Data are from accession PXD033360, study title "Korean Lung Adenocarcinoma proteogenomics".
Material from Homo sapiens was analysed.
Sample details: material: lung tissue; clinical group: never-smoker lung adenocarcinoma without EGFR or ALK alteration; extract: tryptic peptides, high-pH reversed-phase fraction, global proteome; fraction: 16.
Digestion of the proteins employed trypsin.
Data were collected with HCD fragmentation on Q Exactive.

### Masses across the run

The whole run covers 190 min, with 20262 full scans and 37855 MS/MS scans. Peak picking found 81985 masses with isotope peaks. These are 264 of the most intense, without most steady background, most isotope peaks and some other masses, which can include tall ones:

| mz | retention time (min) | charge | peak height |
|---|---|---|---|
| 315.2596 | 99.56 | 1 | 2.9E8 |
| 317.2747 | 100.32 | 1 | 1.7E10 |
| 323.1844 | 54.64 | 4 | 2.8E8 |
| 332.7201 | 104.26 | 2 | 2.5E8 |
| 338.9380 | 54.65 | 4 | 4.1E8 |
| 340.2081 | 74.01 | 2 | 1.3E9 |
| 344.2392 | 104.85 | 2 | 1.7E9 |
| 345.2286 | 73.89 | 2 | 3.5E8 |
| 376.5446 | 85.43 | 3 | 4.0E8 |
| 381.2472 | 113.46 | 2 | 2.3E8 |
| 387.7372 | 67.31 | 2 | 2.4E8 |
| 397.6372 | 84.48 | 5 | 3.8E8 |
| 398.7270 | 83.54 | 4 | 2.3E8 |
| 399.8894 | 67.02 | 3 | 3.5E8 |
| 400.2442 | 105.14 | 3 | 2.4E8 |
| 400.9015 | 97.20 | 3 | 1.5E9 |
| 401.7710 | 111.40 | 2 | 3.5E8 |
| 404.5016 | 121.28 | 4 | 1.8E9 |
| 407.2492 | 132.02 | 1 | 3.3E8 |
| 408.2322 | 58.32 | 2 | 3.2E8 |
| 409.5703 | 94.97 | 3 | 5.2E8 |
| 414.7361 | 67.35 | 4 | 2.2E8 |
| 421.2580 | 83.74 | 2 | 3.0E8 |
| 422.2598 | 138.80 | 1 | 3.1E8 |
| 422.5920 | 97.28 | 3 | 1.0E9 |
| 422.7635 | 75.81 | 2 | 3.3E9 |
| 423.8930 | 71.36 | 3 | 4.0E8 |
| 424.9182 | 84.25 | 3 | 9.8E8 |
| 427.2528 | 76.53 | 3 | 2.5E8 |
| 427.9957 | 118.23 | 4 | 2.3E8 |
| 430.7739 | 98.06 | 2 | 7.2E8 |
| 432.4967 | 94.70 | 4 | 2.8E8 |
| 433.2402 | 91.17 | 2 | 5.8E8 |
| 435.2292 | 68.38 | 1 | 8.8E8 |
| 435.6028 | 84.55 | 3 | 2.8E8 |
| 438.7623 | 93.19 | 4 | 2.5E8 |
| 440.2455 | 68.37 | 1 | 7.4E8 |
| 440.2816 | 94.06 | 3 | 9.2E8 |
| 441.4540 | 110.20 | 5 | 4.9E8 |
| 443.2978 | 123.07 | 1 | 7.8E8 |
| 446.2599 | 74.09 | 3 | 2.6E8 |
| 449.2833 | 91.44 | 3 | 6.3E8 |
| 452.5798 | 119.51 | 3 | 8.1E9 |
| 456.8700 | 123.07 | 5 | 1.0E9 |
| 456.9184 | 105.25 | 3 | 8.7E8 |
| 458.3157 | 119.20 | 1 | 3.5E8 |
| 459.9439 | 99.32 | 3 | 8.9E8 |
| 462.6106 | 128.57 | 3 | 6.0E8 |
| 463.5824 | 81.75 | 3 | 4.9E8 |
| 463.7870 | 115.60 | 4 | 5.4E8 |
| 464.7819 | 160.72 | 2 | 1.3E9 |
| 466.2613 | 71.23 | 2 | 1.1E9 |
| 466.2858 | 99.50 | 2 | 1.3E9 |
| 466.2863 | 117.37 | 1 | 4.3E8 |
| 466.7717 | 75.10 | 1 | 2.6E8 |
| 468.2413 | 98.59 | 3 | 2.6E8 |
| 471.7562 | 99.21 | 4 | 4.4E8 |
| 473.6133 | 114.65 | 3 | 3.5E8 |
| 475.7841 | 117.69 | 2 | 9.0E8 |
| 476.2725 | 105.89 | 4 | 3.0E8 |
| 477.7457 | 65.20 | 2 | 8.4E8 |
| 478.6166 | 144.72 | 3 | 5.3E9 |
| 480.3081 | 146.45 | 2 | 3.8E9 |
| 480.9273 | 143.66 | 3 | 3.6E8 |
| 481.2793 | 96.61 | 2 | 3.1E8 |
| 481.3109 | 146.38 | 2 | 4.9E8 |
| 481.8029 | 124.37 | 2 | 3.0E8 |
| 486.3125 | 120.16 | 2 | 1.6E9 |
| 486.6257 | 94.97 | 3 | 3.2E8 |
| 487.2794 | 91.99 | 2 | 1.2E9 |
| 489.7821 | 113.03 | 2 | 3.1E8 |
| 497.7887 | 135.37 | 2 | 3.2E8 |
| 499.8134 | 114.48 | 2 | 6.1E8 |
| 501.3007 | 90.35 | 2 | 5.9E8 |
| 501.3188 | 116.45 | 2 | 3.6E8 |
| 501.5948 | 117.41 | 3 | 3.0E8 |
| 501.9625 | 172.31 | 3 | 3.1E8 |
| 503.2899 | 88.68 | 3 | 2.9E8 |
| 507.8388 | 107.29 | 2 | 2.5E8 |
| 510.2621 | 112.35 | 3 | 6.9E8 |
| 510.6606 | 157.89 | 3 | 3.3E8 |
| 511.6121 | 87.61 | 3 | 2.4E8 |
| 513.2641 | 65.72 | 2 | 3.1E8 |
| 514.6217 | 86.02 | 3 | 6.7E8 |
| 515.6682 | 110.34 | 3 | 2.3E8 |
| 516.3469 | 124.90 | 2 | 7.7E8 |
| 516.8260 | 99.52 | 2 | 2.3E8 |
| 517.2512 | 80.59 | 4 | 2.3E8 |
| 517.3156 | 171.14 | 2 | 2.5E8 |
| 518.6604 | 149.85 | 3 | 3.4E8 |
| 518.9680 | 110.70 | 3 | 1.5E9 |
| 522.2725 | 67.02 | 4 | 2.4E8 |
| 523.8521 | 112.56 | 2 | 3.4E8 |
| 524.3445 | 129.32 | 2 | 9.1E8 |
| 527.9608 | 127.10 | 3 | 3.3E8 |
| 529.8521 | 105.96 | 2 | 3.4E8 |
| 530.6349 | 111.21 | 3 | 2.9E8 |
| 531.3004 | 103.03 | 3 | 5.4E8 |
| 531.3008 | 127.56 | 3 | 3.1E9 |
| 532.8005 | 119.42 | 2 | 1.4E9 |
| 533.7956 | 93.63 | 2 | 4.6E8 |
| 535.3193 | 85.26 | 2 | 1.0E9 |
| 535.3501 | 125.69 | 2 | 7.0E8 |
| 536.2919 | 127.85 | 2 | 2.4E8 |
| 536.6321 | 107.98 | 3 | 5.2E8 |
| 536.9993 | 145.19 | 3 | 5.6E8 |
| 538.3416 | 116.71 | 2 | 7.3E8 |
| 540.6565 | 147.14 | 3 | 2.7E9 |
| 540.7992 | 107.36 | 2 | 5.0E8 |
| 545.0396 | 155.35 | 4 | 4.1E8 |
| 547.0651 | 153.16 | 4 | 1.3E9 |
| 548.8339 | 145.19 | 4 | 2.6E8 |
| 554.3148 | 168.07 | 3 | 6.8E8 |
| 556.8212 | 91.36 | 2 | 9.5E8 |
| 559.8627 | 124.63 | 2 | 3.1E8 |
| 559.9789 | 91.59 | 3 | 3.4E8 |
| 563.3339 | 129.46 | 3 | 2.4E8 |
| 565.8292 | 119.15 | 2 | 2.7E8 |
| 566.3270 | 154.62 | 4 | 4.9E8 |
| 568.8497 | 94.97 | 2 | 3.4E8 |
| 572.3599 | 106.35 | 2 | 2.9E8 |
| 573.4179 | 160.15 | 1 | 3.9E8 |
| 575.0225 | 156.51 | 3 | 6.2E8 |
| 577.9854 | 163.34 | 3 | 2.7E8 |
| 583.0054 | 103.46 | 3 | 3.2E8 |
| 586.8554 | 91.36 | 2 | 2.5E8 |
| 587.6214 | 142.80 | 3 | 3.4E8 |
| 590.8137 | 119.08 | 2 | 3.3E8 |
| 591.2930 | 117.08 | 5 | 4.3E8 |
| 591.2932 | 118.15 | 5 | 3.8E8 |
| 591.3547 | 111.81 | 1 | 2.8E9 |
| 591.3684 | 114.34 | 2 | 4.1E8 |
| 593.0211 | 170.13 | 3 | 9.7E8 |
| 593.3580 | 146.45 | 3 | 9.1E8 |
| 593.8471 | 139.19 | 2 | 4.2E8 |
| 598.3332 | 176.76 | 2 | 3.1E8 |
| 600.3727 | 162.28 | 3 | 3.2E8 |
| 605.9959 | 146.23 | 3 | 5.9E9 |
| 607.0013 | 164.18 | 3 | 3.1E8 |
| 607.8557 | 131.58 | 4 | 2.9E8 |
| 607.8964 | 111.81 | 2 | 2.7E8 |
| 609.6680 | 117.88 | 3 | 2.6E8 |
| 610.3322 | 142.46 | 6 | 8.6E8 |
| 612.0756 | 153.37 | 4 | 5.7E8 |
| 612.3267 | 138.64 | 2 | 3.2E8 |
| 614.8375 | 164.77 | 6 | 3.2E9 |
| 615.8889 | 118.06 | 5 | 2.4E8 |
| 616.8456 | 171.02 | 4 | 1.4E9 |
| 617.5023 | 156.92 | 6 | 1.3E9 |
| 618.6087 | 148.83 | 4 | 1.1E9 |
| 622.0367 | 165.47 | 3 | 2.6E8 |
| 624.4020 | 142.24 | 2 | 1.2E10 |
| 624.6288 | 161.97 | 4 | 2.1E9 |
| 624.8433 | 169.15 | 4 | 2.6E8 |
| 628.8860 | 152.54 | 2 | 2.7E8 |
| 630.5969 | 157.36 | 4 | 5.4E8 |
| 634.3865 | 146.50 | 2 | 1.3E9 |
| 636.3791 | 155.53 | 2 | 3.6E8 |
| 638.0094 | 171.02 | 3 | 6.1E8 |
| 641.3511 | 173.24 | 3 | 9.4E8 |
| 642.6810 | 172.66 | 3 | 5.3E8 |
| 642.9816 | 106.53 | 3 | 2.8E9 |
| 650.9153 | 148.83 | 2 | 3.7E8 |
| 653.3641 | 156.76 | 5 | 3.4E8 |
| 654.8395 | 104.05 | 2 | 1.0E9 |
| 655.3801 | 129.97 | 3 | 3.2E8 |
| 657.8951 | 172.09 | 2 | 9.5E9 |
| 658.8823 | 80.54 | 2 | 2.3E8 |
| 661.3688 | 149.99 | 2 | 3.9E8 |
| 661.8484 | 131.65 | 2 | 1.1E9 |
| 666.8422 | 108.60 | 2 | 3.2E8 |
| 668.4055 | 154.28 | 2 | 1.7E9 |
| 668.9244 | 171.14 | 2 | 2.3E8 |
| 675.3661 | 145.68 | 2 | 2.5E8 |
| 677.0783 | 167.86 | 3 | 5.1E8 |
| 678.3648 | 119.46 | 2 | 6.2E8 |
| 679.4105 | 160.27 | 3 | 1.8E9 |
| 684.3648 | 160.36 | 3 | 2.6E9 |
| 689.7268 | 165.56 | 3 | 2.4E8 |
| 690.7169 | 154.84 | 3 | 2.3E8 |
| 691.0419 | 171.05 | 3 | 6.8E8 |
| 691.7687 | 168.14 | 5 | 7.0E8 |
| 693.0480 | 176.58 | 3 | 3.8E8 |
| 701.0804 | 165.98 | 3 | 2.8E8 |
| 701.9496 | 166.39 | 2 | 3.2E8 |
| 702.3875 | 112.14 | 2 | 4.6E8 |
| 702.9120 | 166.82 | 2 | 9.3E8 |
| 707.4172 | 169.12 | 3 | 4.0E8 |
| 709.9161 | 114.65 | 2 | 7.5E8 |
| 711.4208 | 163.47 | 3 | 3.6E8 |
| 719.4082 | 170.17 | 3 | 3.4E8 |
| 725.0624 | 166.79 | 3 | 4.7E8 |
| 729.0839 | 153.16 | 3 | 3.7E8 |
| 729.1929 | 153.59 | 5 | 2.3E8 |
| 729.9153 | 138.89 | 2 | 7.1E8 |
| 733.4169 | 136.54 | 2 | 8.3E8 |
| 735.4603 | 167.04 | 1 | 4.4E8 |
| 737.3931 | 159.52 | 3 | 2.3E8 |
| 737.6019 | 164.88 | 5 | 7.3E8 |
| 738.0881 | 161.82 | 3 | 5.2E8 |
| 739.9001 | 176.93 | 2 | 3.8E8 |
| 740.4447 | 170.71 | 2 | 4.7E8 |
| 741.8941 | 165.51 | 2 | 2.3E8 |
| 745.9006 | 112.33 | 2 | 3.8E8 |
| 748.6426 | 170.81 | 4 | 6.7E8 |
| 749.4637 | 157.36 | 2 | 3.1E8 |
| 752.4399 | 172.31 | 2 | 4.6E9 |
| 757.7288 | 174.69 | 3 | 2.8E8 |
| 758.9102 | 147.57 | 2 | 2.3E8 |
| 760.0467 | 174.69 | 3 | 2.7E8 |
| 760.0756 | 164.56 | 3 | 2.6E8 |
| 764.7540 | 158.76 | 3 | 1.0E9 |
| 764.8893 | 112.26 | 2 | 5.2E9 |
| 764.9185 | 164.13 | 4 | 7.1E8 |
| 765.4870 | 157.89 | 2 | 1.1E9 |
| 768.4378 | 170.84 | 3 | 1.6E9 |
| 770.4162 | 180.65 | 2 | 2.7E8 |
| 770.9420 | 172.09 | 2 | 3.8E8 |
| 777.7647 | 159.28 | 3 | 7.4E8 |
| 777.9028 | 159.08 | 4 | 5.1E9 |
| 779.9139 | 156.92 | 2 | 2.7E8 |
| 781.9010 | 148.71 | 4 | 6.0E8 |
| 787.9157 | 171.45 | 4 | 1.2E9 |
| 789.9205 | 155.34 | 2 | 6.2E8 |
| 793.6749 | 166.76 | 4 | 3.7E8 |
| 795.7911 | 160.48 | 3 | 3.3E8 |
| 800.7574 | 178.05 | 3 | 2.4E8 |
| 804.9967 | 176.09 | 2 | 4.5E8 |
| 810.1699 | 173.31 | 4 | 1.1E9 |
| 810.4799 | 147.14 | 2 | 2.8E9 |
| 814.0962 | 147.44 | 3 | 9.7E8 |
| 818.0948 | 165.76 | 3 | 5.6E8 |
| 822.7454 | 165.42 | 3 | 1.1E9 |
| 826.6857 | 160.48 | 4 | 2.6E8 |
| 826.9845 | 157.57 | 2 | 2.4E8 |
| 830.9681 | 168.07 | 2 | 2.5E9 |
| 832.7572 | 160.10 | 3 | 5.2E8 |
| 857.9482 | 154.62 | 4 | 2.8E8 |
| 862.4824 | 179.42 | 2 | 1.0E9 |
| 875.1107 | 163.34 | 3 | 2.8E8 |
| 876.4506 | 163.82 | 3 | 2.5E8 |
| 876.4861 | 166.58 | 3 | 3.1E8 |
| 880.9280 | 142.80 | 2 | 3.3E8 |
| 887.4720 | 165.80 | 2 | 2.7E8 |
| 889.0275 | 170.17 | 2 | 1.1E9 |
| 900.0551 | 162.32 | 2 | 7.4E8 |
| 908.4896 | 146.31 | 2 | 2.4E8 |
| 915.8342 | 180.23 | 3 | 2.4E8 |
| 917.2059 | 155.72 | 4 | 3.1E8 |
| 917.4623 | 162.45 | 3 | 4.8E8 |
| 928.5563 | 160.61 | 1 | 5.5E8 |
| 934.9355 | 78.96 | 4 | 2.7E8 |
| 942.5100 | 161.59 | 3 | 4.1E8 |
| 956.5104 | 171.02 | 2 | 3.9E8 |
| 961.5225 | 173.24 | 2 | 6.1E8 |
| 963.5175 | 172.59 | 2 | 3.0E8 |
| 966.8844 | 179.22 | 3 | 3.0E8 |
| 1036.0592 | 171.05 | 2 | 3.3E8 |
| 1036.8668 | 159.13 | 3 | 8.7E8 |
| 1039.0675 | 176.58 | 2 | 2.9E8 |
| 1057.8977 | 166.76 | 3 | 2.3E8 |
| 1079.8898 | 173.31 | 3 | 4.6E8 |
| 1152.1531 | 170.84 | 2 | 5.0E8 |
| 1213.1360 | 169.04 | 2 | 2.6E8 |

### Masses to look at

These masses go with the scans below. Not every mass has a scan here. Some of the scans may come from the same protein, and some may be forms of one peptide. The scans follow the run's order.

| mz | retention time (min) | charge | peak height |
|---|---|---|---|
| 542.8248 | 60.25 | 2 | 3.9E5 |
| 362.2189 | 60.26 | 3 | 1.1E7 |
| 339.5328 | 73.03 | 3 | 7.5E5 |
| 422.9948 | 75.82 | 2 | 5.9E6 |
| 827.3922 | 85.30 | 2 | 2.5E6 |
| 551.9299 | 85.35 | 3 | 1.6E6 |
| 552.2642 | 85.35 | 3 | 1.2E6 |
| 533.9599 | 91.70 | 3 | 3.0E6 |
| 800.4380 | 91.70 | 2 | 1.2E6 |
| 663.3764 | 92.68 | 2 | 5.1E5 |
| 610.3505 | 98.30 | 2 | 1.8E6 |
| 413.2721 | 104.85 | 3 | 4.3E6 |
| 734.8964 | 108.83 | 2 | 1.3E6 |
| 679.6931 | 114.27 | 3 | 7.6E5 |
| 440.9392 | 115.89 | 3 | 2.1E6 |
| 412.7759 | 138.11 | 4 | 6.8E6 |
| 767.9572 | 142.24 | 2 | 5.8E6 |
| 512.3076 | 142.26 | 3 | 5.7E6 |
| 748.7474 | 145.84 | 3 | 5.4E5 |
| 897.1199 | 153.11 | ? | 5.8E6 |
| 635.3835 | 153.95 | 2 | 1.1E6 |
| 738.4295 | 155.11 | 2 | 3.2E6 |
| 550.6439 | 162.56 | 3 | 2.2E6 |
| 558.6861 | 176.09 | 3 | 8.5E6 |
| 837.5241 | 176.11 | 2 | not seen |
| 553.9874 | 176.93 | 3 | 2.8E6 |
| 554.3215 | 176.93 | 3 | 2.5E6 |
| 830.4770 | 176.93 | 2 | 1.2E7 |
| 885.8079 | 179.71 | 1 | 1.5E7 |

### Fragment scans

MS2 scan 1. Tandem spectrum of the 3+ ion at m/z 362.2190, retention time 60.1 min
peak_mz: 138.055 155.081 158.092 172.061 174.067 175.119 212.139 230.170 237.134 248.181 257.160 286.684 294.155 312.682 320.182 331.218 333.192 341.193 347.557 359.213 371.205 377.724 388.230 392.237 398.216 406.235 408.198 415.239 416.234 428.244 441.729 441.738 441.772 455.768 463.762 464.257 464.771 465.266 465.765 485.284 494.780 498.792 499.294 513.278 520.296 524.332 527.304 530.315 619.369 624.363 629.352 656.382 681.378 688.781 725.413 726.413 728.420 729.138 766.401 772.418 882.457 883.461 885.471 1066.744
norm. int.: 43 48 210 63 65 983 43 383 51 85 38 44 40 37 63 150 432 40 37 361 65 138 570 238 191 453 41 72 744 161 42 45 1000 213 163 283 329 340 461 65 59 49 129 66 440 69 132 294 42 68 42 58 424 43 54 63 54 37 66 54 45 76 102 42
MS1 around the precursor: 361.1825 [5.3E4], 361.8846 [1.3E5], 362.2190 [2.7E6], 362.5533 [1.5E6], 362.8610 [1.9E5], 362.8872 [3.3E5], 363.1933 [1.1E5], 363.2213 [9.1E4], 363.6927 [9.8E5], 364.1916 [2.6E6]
Ions assigned: y(1) = 175.12; y(4) = 388.23; y(5)^2+ = 286.68; b(1) = 359.21; b(2) = 416.23; b(5)^2+ = 377.72; b(6)^2+ = 406.24; b(7)^2+ = 455.77; y(1)-NH3 = 158.09; y(2)-NH3 = 257.16; y(4)-NH3 = 371.21; a(1) = 331.22; tag ion = 230.17
Proposed peptides: {"(+229.16)-EGPR(+28.03)GGVR": "fairly confident"}

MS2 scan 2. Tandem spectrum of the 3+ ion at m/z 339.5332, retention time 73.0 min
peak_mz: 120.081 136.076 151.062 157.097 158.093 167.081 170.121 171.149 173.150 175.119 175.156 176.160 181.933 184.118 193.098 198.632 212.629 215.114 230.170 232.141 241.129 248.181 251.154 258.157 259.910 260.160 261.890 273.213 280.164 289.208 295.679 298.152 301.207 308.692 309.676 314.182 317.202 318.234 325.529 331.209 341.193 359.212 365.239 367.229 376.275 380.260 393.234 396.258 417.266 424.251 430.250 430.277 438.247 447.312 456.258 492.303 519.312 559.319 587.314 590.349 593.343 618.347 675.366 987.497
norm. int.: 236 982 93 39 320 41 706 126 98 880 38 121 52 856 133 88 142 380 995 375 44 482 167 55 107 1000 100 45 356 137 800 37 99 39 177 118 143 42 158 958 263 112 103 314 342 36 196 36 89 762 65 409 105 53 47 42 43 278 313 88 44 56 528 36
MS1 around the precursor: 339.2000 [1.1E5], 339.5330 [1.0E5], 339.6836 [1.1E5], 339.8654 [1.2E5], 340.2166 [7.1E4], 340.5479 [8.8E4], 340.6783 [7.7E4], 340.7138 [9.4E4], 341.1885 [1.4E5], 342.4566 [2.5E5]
Ions assigned: y(1) = 175.12; y(2) = 232.14; y(3) = 331.21; y(4) = 430.28; y(5) = 593.34; b(1) = 367.23; b(1)^2+ = 184.12; b(2) = 424.25; b(2)^2+ = 212.63; b(3) = 587.31; y(1)-NH3 = 158.09; y(2)-NH3 = 215.11; y(3)-NH3 = 314.18; a(2) = 396.26; a(3) = 559.32; internal-VG = 157.10; immonium Y = 136.08; tag ion = 230.17
Proposed peptides: {"(+229.16)-HGYVVGR": "confident"}

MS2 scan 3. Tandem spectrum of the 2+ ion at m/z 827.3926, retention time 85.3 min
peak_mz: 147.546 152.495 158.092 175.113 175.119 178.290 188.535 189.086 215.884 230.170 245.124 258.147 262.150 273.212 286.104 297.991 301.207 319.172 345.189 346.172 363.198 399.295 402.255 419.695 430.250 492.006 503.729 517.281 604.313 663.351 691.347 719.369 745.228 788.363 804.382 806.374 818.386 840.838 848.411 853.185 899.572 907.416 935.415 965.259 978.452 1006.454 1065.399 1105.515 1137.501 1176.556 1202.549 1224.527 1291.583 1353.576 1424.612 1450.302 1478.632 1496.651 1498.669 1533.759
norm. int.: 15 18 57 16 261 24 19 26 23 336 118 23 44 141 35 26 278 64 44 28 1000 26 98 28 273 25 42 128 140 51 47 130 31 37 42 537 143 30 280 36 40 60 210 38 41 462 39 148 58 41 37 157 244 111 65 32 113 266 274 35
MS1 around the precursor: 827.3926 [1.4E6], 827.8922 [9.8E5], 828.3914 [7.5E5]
Ions assigned: y(1) = 175.12; y(2) = 262.15; y(3) = 363.20; y(7) = 719.37; y(8) = 848.41; y(11) = 1137.50; y(12) = 1224.53; y(13) = 1353.58; b(1) = 301.21; b(2) = 430.25; b(3) = 517.28; b(4) = 604.31; b(5) = 691.35; b(6) = 806.37; b(7) = 935.42; b(8) = 1006.45; b(9) = 1105.52; b(10) = 1176.56; b(11) = 1291.58; y(1)-NH3 = 158.09; y(2)-NH3 = 245.12; y(3)-H2O = 345.19; y(3)-NH3 = 346.17; b(6)-H2O = 788.36; a(1) = 273.21; a(2) = 402.26; a(5) = 663.35; a(7) = 907.42; a(8) = 978.45; prec-H2O^2+ = 818.39; internal-TS = 189.09; tag ion = 230.17
Proposed peptides: {"(+229.16)-AESSSDEAVADTSR": "confident"}

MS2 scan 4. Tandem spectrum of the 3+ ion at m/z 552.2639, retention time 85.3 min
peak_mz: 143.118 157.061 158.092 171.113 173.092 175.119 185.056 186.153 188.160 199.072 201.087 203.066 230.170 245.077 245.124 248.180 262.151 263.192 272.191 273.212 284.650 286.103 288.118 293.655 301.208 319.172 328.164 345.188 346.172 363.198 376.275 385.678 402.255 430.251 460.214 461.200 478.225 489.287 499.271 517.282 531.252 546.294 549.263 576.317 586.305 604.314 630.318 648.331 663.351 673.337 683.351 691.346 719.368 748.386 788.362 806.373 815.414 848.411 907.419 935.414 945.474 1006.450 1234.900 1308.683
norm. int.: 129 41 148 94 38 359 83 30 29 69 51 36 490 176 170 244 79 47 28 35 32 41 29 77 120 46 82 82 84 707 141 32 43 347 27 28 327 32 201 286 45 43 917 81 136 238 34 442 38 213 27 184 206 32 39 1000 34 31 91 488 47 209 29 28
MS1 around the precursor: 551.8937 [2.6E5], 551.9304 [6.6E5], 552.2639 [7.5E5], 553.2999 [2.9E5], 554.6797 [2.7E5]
Ions assigned: y(1) = 175.12; y(2) = 262.15; y(3) = 363.20; y(4) = 478.23; y(5) = 549.26; y(6) = 648.33; y(7) = 719.37; y(8) = 848.41; b(1) = 301.21; b(2) = 430.25; b(3) = 517.28; b(4) = 604.31; b(5) = 691.35; b(6) = 806.37; b(7) = 935.41; b(8) = 1006.45; y(1)-NH3 = 158.09; y(2)-NH3 = 245.12; y(3)-H2O = 345.19; y(3)-NH3 = 346.17; y(4)-H2O = 460.21; y(4)-NH3 = 461.20; y(5)-H2O = 531.25; y(6)-H2O = 630.32; b(3)-H2O = 499.27; b(4)-H2O = 586.31; b(5)-H2O = 673.34; b(6)-H2O = 788.36; a(1) = 273.21; a(2) = 402.26; a(3) = 489.29; a(4) = 576.32; a(5) = 663.35; a(7) = 907.42; internal-AV-CO = 143.12; internal-AV = 171.11; internal-EA-CO = 173.09; internal-SD-H2O = 185.06; internal-EA = 201.09; internal-SD = 203.07; internal-DE = 245.08; internal-ADT = 288.12; tag ion = 230.17
Proposed peptides: {"(+229.16)-AESSSDEAVADTSR picked at isotope +1": "confident"}

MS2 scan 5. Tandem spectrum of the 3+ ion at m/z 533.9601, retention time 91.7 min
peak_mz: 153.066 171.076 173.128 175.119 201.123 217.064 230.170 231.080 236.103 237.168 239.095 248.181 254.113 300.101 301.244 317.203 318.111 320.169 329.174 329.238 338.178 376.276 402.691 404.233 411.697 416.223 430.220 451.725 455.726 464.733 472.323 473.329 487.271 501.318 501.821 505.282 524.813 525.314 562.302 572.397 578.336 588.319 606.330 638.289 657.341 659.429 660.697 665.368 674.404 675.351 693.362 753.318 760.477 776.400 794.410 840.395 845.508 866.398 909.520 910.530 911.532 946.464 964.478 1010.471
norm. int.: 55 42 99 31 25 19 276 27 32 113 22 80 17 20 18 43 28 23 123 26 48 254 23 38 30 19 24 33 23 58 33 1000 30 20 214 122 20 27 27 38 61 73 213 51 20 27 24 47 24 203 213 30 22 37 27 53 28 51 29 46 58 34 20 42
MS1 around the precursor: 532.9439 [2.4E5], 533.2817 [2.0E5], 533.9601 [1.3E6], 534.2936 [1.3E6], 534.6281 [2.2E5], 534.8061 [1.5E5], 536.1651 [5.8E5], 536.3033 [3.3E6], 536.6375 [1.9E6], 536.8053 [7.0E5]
Ions assigned: y(1) = 376.28; y(2) = 473.33; y(2)^2+ = 237.17; y(3) = 572.40; y(4) = 659.43; y(5) = 760.48; b(1) = 317.20; b(2) = 404.23; b(3) = 505.28; b(4) = 606.33; b(5) = 693.36; b(6) = 840.40; b(3)-H2O = 487.27; b(4)-H2O = 588.32; b(5)-H2O = 675.35; b(6)-CH4SO = 776.40; b(8)-CH4SO = 964.48; b(8)-H2O = 1010.47; a(4) = 578.34; a(5) = 665.37; tag ion = 230.17
Proposed peptides: {"(+229.16)-SSTTSM(+15.99)TSVPK(+229.16)": "confident"}

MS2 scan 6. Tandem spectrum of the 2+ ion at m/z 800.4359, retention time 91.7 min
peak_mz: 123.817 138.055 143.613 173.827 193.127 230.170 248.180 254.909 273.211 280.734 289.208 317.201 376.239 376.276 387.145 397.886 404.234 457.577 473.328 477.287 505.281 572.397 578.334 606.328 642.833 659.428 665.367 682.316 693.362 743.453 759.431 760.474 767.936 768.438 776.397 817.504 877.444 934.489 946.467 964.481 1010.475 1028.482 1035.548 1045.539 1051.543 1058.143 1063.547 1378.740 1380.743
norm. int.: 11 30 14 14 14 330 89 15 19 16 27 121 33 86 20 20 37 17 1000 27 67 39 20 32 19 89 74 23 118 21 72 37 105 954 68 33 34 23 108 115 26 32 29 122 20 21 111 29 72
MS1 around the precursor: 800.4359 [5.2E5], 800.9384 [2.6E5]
Same neutral mass as scan 5, at another charge and at about the same time. The peaks in common include scan 5's b(3), b(4), b(5), y(1), y(2), y(3), y(4) and y(5).
Ions assigned: y(1) = 376.28; y(2) = 473.33; y(3) = 572.40; y(4) = 659.43; y(5) = 760.47; b(1) = 317.20; b(2) = 404.23; b(3) = 505.28; b(4) = 606.33; b(5) = 693.36; b(8) = 1028.48; y(5)-NH3 = 743.45; b(6)-CH4SO = 776.40; b(7)-CH4SO = 877.44; b(8)-CH4SO = 964.48; b(9)-CH4SO = 1063.55; a(1) = 289.21; a(2) = 376.24; a(3) = 477.29; a(4) = 578.33; a(5) = 665.37; prec-CH4SO^2+ = 768.44; tag ion = 230.17
Proposed peptides: {"(+229.16)-SSTTSM(+15.99)TSVPK(+229.16)": "confident"}

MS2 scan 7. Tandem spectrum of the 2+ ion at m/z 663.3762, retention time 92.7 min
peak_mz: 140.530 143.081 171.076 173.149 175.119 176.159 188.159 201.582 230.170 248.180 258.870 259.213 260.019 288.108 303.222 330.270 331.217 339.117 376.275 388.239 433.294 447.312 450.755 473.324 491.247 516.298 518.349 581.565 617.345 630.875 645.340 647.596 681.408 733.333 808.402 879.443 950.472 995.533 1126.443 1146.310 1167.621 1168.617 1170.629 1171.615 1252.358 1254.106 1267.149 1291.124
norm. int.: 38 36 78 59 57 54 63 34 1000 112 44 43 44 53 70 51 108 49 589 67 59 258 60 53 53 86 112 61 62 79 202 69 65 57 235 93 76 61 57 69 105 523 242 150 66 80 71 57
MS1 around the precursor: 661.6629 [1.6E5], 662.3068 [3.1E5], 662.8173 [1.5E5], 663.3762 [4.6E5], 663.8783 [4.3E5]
Ions assigned: y(1) = 376.28; y(2) = 447.31; y(3) = 518.35; y(4) = 681.41; y(7) = 995.53; b(1) = 331.22; b(2) = 388.24; b(3) = 516.30; b(4) = 645.34; b(5) = 808.40; b(6) = 879.44; b(7) = 950.47; a(1) = 303.22; a(4) = 617.35; tag ion = 230.17
Proposed peptides: {"(+229.16)-TGQEYAAK(+229.16)": "confident"}

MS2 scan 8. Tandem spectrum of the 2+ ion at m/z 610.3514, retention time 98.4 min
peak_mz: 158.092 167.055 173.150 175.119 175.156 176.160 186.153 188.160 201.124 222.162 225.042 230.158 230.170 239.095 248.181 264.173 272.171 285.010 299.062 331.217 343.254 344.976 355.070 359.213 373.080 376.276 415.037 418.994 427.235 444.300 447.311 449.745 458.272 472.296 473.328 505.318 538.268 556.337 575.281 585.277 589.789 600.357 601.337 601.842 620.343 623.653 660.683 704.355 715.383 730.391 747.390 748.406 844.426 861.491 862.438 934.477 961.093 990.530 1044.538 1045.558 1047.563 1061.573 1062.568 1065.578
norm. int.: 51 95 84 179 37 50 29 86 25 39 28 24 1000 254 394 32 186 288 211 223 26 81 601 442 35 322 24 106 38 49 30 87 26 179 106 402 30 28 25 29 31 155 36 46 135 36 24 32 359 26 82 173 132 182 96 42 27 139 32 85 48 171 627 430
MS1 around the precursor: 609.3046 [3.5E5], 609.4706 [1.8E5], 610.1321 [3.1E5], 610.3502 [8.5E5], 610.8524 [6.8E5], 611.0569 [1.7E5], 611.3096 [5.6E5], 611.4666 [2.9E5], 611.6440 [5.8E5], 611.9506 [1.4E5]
Ions assigned: y(1) = 175.12; b(1) = 359.21; b(2) = 472.30; b(3) = 601.34; b(4) = 748.41; b(5) = 861.49; y(1)-NH3 = 158.09; b(4)-H2O = 730.39; a(1) = 331.22; a(2) = 444.30; tag ion = 230.17
Proposed peptides: {"(+229.16)-EIEFLPSR": "fairly confident"}

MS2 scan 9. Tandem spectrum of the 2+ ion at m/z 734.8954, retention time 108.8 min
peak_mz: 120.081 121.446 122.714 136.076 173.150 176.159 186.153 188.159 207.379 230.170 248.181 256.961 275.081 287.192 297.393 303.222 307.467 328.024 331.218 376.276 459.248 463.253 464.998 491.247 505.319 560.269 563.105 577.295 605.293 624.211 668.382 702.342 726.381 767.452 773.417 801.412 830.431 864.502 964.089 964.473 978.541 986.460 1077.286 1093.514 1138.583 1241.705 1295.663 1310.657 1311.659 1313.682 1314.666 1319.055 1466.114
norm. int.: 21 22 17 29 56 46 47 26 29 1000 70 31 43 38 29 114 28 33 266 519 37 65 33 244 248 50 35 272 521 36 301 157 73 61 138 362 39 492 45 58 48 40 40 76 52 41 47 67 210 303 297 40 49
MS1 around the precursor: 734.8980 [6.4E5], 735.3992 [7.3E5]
Ions assigned: y(1) = 376.28; y(2) = 505.32; y(3) = 668.38; y(4) = 767.45; y(5) = 864.50; y(6) = 978.54; y(7) = 1138.58; b(1) = 331.22; b(2) = 491.25; b(3) = 605.29; b(4) = 702.34; b(5) = 801.41; b(6) = 964.47; b(7) = 1093.51; a(1) = 303.22; a(2) = 463.25; a(3) = 577.30; a(5) = 773.42; prec-NH3^2+ = 726.38; internal-C(+57.02)N = 275.08; immonium Y = 136.08; tag ion = 230.17
Proposed peptides: {"(+229.16)-TC(+57.02)NPVYEK(+229.16)": "confident"}

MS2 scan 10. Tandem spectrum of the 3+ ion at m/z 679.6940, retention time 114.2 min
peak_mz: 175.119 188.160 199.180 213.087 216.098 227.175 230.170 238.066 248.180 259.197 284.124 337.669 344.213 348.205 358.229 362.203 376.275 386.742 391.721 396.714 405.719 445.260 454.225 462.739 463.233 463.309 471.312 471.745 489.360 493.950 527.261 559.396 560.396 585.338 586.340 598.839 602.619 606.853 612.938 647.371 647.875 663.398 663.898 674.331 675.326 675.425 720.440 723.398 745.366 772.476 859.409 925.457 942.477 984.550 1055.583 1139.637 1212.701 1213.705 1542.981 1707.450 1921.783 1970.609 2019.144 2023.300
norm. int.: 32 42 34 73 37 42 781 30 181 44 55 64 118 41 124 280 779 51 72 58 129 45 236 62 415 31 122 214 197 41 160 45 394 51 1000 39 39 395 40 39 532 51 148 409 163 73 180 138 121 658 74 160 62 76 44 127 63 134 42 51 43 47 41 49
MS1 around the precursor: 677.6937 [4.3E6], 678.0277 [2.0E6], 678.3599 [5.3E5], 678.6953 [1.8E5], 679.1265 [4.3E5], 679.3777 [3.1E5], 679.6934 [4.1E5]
Ions assigned: y(1) = 376.28; y(2) = 489.36; y(3) = 560.40; y(4) = 675.43; y(5) = 772.48; y(5)^2+ = 386.74; y(7) = 984.55; b(2) = 358.23; b(3) = 471.31; b(4) = 586.34; b(5) = 723.40; b(5)^2+ = 362.20; b(6)^2+ = 405.72; b(7) = 925.46; b(7)^2+ = 463.23; b(8)^2+ = 527.26; b(6)-H2O^2+ = 396.71; b(7)-H2O^2+ = 454.23; a(1) = 259.20; internal-PD = 213.09; internal-PDA = 284.12; tag ion = 230.17
Proposed peptides: {"(+229.16)-GALDHSDQPDPDAIK(+229.16)": "confident"}

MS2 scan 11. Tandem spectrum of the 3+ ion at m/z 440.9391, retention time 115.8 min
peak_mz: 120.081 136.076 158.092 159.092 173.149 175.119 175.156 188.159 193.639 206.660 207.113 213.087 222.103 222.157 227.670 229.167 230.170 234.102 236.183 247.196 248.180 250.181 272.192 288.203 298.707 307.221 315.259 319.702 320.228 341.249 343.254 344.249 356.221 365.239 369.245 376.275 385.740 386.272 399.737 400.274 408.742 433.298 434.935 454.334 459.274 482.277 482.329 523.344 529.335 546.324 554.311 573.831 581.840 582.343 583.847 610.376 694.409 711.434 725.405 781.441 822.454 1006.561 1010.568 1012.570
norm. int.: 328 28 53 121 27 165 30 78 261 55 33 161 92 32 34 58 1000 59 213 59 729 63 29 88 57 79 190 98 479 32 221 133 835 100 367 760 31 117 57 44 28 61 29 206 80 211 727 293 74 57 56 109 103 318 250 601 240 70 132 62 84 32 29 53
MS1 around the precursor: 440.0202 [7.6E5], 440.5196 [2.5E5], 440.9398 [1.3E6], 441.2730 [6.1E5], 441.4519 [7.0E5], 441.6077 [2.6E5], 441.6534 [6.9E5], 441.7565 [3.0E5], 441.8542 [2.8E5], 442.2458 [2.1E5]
Ions assigned: y(1) = 376.28; y(3) = 610.38; y(4) = 725.41; y(5) = 822.45; b(1) = 386.27; b(1)^2+ = 193.64; b(2)^2+ = 250.18; b(3)^2+ = 298.71; b(4) = 711.43; b(4)^2+ = 356.22; b(2)-NH3 = 482.33; b(4)-NH3 = 694.41; prec-H2O^3+ = 434.94; immonium Y = 136.08; tag ion = 230.17
Proposed peptides: {"(+229.16)-RIPDAYK(+229.16)": "leaning"}

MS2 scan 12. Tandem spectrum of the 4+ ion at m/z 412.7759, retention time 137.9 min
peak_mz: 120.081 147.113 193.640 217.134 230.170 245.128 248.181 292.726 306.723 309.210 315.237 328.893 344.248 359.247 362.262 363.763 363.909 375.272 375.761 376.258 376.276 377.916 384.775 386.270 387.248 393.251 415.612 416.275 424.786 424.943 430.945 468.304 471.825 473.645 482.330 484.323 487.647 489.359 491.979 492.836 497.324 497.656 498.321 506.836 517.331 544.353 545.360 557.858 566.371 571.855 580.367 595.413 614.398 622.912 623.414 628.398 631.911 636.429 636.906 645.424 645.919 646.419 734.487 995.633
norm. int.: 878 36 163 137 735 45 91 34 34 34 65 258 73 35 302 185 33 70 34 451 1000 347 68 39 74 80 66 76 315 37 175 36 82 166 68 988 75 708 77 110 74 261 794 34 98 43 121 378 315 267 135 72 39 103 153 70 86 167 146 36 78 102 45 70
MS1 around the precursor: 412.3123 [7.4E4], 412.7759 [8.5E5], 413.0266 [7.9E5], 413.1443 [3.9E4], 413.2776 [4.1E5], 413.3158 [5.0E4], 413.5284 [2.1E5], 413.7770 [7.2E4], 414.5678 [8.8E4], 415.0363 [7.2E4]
Ions assigned: y(1) = 376.28; y(2) = 489.36; y(3) = 636.43; y(8)^2+ = 631.91; b(1) = 386.27; b(1)^2+ = 193.64; b(3)^2+ = 306.72; b(4)^2+ = 384.78; b(6)^2+ = 506.84; b(7)^2+ = 580.37; b(7)^3+ = 387.25; b(8)^2+ = 636.91; b(8)^3+ = 424.94; y(1)-NH3 = 359.25; b(2)-NH3 = 482.33; b(3)-NH3 = 595.41; b(4)-NH3^2+ = 376.26; b(5)-NH3^2+ = 424.79; b(6)-NH3 = 995.63; b(6)-NH3^2+ = 498.32; b(7)-NH3^2+ = 571.86; b(8)-NH3^2+ = 628.40; internal-PF-CO = 217.13; internal-PF = 245.13; immonium F = 120.08; tag ion = 230.17
Proposed peptides: {"(+229.16)-RIIRPFFLK(+229.16)": "confident"}

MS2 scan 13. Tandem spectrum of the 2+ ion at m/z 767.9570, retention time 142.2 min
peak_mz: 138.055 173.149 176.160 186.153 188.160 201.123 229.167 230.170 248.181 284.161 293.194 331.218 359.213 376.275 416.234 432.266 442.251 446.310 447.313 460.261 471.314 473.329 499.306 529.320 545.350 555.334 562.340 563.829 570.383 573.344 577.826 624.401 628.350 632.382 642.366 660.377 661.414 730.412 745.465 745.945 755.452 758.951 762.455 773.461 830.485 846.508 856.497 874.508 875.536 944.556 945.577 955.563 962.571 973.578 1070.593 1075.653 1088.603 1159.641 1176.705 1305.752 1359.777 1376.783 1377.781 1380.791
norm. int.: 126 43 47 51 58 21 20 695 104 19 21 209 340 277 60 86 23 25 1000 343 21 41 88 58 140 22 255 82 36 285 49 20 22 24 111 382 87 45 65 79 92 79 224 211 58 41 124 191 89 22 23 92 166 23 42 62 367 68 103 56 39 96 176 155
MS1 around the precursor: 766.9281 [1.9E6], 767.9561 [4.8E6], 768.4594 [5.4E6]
Ions assigned: y(1) = 376.28; y(2) = 447.31; y(3) = 562.34; y(4) = 661.41; y(5) = 762.46; y(6) = 875.54; y(7) = 962.57; y(8) = 1075.65; y(9) = 1176.71; b(1) = 359.21; b(2) = 460.26; b(3) = 573.34; b(4) = 660.38; b(5) = 773.46; b(6) = 874.51; b(7) = 973.58; b(8) = 1088.60; b(9) = 1159.64; y(7)-H2O = 944.56; b(2)-H2O = 442.25; b(3)-H2O = 555.33; b(4)-H2O = 642.37; b(5)-H2O = 755.45; b(6)-H2O = 856.50; b(7)-H2O = 955.56; b(8)-H2O = 1070.59; a(1) = 331.22; a(2) = 432.27; a(3) = 545.35; a(4) = 632.38; a(5) = 745.47; a(6) = 846.51; a(7) = 945.58; prec-H2O^2+ = 758.95; internal-LS = 201.12; tag ion = 230.17
Proposed peptides: {"(+229.16)-ETLSLTVDAK(+229.16)": "confident"}

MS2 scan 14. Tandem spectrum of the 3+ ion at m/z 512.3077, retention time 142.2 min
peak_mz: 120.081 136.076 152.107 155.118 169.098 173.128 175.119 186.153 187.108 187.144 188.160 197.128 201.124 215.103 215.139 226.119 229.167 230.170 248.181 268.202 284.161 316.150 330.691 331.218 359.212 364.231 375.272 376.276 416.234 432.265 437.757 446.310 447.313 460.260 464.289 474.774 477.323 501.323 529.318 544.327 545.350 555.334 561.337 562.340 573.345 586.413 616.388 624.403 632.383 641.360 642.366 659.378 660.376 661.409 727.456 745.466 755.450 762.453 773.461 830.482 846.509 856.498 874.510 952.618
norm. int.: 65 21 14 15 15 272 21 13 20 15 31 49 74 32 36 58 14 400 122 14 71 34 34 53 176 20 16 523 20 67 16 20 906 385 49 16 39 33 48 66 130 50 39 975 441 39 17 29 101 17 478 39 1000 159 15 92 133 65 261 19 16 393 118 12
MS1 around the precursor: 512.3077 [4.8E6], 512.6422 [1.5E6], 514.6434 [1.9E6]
Same neutral mass as scan 13, in a different charge state and at about the same time. Recurring here: scan 13's b(4), b(5), b(6), y(1), y(2), y(3), y(4) and y(5).
Ions assigned: y(1) = 376.28; y(2) = 447.31; y(3) = 562.34; y(4) = 661.41; y(5) = 762.45; b(1) = 359.21; b(2) = 460.26; b(3) = 573.35; b(4) = 660.38; b(5) = 773.46; b(6) = 874.51; y(3)-H2O = 544.33; b(3)-H2O = 555.33; b(4)-H2O = 642.37; b(5)-H2O = 755.45; b(6)-H2O = 856.50; a(1) = 331.22; a(2) = 432.27; a(3) = 545.35; a(4) = 632.38; a(5) = 745.47; a(6) = 846.51; internal-LS-CO = 173.13; internal-VD-CO = 187.11; internal-TL-CO = 187.14; internal-TL-H2O = 197.13; internal-LS = 201.12; internal-VD = 215.10; internal-TL = 215.14; internal-TVD = 316.15; tag ion = 230.17
Proposed peptides: {"(+229.16)-ETLSLTVDAK(+229.16)": "confident"}

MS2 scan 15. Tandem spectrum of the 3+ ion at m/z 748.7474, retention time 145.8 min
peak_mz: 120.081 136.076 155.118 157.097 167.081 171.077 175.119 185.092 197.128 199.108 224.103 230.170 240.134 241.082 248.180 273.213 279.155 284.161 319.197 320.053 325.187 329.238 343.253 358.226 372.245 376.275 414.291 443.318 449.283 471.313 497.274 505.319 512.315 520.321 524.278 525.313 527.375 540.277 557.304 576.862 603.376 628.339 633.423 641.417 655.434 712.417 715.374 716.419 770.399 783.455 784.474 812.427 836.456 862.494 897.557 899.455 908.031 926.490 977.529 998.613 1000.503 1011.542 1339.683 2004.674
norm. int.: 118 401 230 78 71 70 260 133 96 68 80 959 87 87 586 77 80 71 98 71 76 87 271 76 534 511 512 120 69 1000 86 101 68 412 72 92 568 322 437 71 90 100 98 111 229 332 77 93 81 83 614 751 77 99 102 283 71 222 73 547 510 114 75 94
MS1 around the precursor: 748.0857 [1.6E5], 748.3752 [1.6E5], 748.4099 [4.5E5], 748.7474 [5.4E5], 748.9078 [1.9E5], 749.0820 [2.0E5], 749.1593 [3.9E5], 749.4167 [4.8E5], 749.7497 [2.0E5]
Ions assigned: y(1) = 175.12; y(5) = 557.30; y(5)^2+ = 279.16; y(6) = 628.34; y(7) = 715.37; y(8) = 812.43; y(9) = 899.46; y(10) = 1000.50; b(1) = 343.25; b(2) = 414.29; b(3) = 527.38; b(4) = 655.43; b(5) = 784.47; b(6) = 897.56; y(5)-NH3 = 540.28; tag ion = 230.17
Proposed peptides: {"(+229.16)-LAIQEIM(+15.99)SLTSPSAPPTSR": "fairly confident"}

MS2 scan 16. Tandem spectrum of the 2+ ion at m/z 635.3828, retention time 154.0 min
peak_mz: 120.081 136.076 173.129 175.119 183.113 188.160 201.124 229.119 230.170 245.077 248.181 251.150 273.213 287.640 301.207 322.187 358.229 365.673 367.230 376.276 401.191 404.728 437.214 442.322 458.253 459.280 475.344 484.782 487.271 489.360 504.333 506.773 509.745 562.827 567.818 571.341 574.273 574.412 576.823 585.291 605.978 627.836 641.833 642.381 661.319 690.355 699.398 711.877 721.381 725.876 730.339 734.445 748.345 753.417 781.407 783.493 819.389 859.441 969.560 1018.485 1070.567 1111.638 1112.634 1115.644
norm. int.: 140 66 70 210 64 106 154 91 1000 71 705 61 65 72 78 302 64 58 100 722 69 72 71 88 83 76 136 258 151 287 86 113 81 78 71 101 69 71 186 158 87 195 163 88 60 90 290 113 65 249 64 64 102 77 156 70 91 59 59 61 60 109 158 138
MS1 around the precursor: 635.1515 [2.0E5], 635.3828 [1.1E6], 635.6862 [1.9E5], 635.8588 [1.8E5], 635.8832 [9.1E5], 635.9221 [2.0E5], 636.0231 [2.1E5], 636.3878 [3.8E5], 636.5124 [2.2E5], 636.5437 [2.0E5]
Ions assigned: y(1) = 376.28; y(2) = 489.36; y(4) = 783.49; y(6) = 969.56; b(1) = 301.21; b(2) = 358.23; b(3) = 487.27; b(5) = 781.41; a(1) = 273.21; a(3) = 459.28; a(5) = 753.42; immonium F = 120.08; tag ion = 230.17
Proposed peptides: {"(+229.16)-AGEFFLK(+229.16)": "fairly confident"}

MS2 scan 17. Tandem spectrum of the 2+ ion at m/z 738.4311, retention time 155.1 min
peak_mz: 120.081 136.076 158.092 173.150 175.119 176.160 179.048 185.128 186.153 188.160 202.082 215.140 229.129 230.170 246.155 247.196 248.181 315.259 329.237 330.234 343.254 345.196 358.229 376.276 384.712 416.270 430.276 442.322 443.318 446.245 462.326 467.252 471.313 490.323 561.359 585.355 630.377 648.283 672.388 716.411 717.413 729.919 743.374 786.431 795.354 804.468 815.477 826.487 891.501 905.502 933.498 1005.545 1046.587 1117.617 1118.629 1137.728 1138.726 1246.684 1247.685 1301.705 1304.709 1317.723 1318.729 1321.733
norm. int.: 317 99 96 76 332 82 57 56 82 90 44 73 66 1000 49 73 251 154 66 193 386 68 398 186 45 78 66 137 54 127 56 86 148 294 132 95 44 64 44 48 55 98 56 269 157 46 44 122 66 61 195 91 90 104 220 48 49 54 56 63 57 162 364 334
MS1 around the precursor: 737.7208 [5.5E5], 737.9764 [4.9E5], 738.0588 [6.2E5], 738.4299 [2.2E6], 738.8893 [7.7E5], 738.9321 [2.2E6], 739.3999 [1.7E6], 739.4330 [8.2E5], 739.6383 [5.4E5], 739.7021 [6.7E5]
Ions assigned: y(1) = 175.12; y(2) = 246.16; y(4) = 430.28; y(7) = 804.47; y(8) = 891.50; y(9) = 1005.55; y(10) = 1118.63; b(1) = 358.23; b(2) = 471.31; b(3) = 585.36; b(4) = 672.39; b(5) = 786.43; b(6) = 933.50; b(7) = 1046.59; b(8) = 1117.62; y(1)-NH3 = 158.09; y(2)-NH3 = 229.13; a(1) = 330.23; a(2) = 443.32; a(6) = 905.50; prec-NH3^2+ = 729.92; immonium F = 120.08; tag ion = 230.17
Proposed peptides: {"(+229.16)-QLNSNFLALAR": "confident"}

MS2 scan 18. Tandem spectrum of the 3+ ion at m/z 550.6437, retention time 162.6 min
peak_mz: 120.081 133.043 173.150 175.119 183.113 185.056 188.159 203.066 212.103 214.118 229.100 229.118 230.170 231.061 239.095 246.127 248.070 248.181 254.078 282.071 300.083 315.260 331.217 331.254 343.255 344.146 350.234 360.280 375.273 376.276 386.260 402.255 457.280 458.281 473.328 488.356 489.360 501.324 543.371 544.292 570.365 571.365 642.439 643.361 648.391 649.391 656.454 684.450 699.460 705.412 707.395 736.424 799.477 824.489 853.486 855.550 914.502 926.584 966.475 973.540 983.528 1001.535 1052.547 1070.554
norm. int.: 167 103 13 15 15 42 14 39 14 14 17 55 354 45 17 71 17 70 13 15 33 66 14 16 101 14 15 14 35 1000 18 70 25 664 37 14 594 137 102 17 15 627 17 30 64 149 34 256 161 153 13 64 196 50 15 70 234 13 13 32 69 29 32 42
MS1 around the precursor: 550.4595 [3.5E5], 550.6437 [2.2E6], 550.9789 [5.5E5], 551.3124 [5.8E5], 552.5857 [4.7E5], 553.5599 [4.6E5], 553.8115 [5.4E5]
Ions assigned: y(1) = 376.28; y(2) = 489.36; y(3) = 649.39; y(4) = 736.42; y(6) = 966.48; b(1) = 343.26; b(2) = 458.28; b(3) = 571.37; b(4) = 684.45; b(5) = 799.48; b(6) = 914.50; b(7) = 1001.54; b(7)-H2O = 983.53; a(1) = 315.26; a(3) = 543.37; a(4) = 656.45; a(7) = 973.54; internal-DS-H2O = 185.06; internal-DS = 203.07; internal-DL = 229.12; internal-DD = 231.06; internal-SC(+57.02) = 248.07; internal-LDD = 344.15; immonium C(cam) = 133.04; tag ion = 230.17
Proposed peptides: {"(+229.16)-IDLLDDSC(+57.02)IK(+229.16)": "confident"}

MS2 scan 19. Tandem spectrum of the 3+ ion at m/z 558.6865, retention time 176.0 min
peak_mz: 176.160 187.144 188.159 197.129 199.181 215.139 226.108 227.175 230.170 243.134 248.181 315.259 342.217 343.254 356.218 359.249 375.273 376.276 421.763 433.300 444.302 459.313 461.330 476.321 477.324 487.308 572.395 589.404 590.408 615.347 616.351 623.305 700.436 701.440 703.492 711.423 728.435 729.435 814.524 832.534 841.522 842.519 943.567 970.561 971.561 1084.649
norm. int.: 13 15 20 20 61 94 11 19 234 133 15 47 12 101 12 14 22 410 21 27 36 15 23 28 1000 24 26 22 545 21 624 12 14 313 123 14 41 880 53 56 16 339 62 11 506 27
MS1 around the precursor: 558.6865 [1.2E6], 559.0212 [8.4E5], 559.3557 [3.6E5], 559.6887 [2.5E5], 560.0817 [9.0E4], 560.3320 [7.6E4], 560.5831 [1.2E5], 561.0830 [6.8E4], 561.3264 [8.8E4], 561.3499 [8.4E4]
Ions assigned: y(1) = 376.28; y(2) = 477.32; y(3) = 590.41; y(4) = 703.49; y(5) = 832.53; b(1) = 343.25; b(2) = 444.30; b(4) = 616.35; b(5) = 729.44; b(6) = 842.52; b(7) = 971.56; b(8) = 1084.65; y(1)-NH3 = 359.25; y(2)-H2O = 459.31; y(3)-H2O = 572.40; y(5)-H2O = 814.52; b(5)-H2O = 711.42; a(1) = 315.26; a(5) = 701.44; a(7) = 943.57; internal-IT-CO = 187.14; internal-IT-H2O = 197.13; internal-IL-CO = 199.18; internal-IT = 215.14; internal-IL = 227.18; internal-LE = 243.13; internal-ILE = 356.22; tag ion = 230.17
Proposed peptides: {"(+229.16)-LTDGILEIITK(+229.16)": "confident"}

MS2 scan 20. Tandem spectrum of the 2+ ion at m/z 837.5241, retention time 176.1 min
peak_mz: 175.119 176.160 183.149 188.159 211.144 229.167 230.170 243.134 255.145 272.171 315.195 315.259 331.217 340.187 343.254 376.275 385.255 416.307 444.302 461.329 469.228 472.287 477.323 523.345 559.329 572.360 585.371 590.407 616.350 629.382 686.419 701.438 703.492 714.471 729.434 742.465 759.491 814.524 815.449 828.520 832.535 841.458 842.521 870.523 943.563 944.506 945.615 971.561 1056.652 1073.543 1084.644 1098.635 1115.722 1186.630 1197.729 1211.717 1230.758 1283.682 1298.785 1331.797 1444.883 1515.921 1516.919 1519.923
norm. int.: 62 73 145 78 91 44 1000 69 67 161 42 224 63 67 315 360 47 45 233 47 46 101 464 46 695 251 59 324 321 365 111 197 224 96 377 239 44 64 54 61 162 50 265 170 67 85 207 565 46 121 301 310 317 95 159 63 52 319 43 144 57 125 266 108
Same neutral mass as scan 19, at another charge and at about the same time. The peaks in common include scan 19's b(6), b(7), b(8), y(1), y(2), y(3), y(4) and y(5).
Ions assigned: y(1) = 376.28; y(2) = 477.32; y(3) = 590.41; y(4) = 703.49; y(5) = 832.54; y(6) = 945.62; y(8) = 1115.72; y(9) = 1230.76; y(10) = 1331.80; b(1) = 343.25; b(2) = 444.30; b(3) = 559.33; b(4) = 616.35; b(5) = 729.43; b(6) = 842.52; b(7) = 971.56; b(8) = 1084.64; b(9) = 1197.73; b(10) = 1298.79; y(5)-H2O = 814.52; a(1) = 315.26; a(2) = 416.31; a(5) = 701.44; a(7) = 943.56; a(8) = 1056.65; prec-H2O^2+ = 828.52; internal-LE = 243.13; tag ion = 230.17
Proposed peptides: {"(+229.16)-LTDGILEIITK(+229.16)": "confident"}

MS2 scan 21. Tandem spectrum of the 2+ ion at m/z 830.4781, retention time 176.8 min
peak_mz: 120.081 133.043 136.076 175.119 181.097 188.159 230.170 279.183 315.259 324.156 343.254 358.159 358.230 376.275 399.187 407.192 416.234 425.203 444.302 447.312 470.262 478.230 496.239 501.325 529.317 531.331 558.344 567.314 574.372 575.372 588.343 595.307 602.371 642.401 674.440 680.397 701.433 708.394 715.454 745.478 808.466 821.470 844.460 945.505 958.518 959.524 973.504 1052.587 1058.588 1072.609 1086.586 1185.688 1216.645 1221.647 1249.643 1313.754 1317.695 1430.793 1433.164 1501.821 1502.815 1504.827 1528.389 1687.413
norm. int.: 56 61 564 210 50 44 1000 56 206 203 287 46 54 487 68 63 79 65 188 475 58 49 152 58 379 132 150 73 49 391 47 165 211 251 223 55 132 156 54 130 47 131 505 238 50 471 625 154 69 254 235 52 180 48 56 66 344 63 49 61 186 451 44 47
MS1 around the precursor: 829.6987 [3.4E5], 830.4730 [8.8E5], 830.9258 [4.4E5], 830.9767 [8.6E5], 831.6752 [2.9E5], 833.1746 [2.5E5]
Ions assigned: y(1) = 175.12; y(5) = 588.34; y(6) = 701.43; y(8) = 945.51; y(9) = 1058.59; y(11) = 1216.65; y(12) = 1317.70; b(1) = 343.25; b(2) = 444.30; b(3) = 531.33; b(4) = 602.37; b(5) = 715.45; b(7) = 959.52; b(8) = 1072.61; b(9) = 1185.69; b(10) = 1313.75; a(1) = 315.26; a(4) = 574.37; prec-H2O^2+ = 821.47; internal-LDE = 358.16; tag ion = 230.17
Proposed peptides: {"(+229.16)-LTSALDELLQATR": "confident"}

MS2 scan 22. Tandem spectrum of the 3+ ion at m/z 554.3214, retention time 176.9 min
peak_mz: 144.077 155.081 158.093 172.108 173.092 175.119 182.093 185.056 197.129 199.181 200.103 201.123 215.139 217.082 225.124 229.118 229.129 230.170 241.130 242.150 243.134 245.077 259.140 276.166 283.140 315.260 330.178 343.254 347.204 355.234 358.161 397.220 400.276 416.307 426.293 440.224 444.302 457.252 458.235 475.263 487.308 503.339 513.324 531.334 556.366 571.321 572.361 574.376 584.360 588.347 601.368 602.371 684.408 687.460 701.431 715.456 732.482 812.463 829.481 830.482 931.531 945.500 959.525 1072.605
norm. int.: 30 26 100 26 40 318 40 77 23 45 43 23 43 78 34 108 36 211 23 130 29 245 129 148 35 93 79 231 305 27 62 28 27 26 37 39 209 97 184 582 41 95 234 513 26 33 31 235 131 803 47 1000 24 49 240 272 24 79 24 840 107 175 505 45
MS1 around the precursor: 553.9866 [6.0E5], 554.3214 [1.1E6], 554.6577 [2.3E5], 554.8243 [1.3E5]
Ions assigned: y(1) = 175.12; y(2) = 276.17; y(3) = 347.20; y(4) = 475.26; y(5) = 588.35; y(6) = 701.43; y(8) = 945.50; b(1) = 343.25; b(2) = 444.30; b(3) = 531.33; b(4) = 602.37; b(5) = 715.46; b(6) = 830.48; b(7) = 959.53; b(8) = 1072.61; y(1)-NH3 = 158.09; y(2)-NH3 = 259.14; y(3)-NH3 = 330.18; y(4)-H2O = 457.25; y(4)-NH3 = 458.24; y(4)-H2O^2+ = 229.13; y(5)-NH3 = 571.32; y(6)-NH3 = 684.41; b(2)-H2O = 426.29; b(3)-H2O = 513.32; b(4)-H2O = 584.36; a(1) = 315.26; a(2) = 416.31; a(3) = 503.34; a(4) = 574.38; a(5) = 687.46; a(7) = 931.53; internal-AT-H2O = 155.08; internal-QA-CO = 172.11; internal-AT = 173.09; internal-QA = 200.10; internal-LD-CO = 201.12; internal-EL-CO = 215.14; internal-DE-CO = 217.08; internal-EL-H2O = 225.12; internal-LD = 229.12; internal-LQ = 242.15; internal-EL = 243.13; internal-DE = 245.08; internal-LLQ = 355.23; internal-LDE = 358.16; tag ion = 230.17
Proposed peptides: {"(+229.16)-LTSALDELLQATR picked at isotope +1": "confident"}

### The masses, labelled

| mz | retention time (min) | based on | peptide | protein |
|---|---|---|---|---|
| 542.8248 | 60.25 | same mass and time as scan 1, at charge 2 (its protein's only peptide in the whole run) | (+229.16)-EGPR(+28.03)GGVR | ATXN2L (rests on one peptide) |
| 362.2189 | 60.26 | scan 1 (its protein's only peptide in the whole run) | (+229.16)-EGPR(+28.03)GGVR | ATXN2L (rests on one peptide) |
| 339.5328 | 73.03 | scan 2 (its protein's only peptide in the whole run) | (+229.16)-HGYVVGR | NOA1 (rests on one peptide) |
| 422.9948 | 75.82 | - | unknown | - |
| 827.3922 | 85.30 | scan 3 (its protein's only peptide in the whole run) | (+229.16)-AESSSDEAVADTSR | LAMA4 (rests on one peptide) |
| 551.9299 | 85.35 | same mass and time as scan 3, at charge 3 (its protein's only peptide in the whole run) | (+229.16)-AESSSDEAVADTSR | LAMA4 (rests on one peptide) |
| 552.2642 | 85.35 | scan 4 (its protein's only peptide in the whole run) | (+229.16)-AESSSDEAVADTSR picked at isotope +1 | LAMA4 (rests on one peptide) |
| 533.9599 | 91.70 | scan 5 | (+229.16)-SSTTSM(+15.99)TSVPK(+229.16) | PSMD2 |
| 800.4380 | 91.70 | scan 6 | (+229.16)-SSTTSM(+15.99)TSVPK(+229.16) | PSMD2 |
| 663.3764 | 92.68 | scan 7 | (+229.16)-TGQEYAAK(+229.16) | CAMK2D (or a close relative) |
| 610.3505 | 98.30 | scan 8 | (+229.16)-EIEFLPSR | ACACB |
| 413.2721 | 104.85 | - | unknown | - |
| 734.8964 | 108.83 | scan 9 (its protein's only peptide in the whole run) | (+229.16)-TC(+57.02)NPVYEK(+229.16) | NOTCH3 (rests on one peptide) |
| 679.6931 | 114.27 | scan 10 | (+229.16)-GALDHSDQPDPDAIK(+229.16) | CELF2 |
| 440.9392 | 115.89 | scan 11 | (+229.16)-RIPDAYK(+229.16) (uncertain) | - |
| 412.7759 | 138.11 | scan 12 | (+229.16)-RIIRPFFLK(+229.16) | REEP5 |
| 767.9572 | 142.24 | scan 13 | (+229.16)-ETLSLTVDAK(+229.16) | PPP6R3 |
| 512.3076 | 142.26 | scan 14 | (+229.16)-ETLSLTVDAK(+229.16) | PPP6R3 |
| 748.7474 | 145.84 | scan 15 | (+229.16)-LAIQEIM(+15.99)SLTSPSAPPTSR | PPFIA1 |
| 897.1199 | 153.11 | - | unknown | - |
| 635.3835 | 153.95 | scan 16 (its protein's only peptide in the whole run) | (+229.16)-AGEFFLK(+229.16) | LIAS (rests on one peptide) |
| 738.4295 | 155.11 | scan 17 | (+229.16)-QLNSNFLALAR | PSMD2 |
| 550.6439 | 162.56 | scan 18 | (+229.16)-IDLLDDSC(+57.02)IK(+229.16) | RAB23 |
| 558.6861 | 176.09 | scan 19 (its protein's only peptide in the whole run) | (+229.16)-LTDGILEIITK(+229.16) | TTC39A (rests on one peptide) |
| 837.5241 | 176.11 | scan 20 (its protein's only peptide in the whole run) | (+229.16)-LTDGILEIITK(+229.16) | TTC39A (rests on one peptide) |
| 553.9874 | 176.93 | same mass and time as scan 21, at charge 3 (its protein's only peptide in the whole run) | (+229.16)-LTSALDELLQATR | PTX3 (rests on one peptide) |
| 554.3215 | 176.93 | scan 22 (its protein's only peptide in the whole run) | (+229.16)-LTSALDELLQATR picked at isotope +1 | PTX3 (rests on one peptide) |
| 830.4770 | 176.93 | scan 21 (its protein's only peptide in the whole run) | (+229.16)-LTSALDELLQATR | PTX3 (rests on one peptide) |
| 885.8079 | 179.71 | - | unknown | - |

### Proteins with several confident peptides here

- Scans 5, 6 and 17: 2 peptides of 26S proteasome non-ATPase regulatory subunit 2 (PSMD2, Q13200). These scans cover residues 84-94 and 325-335 of its 908 residues.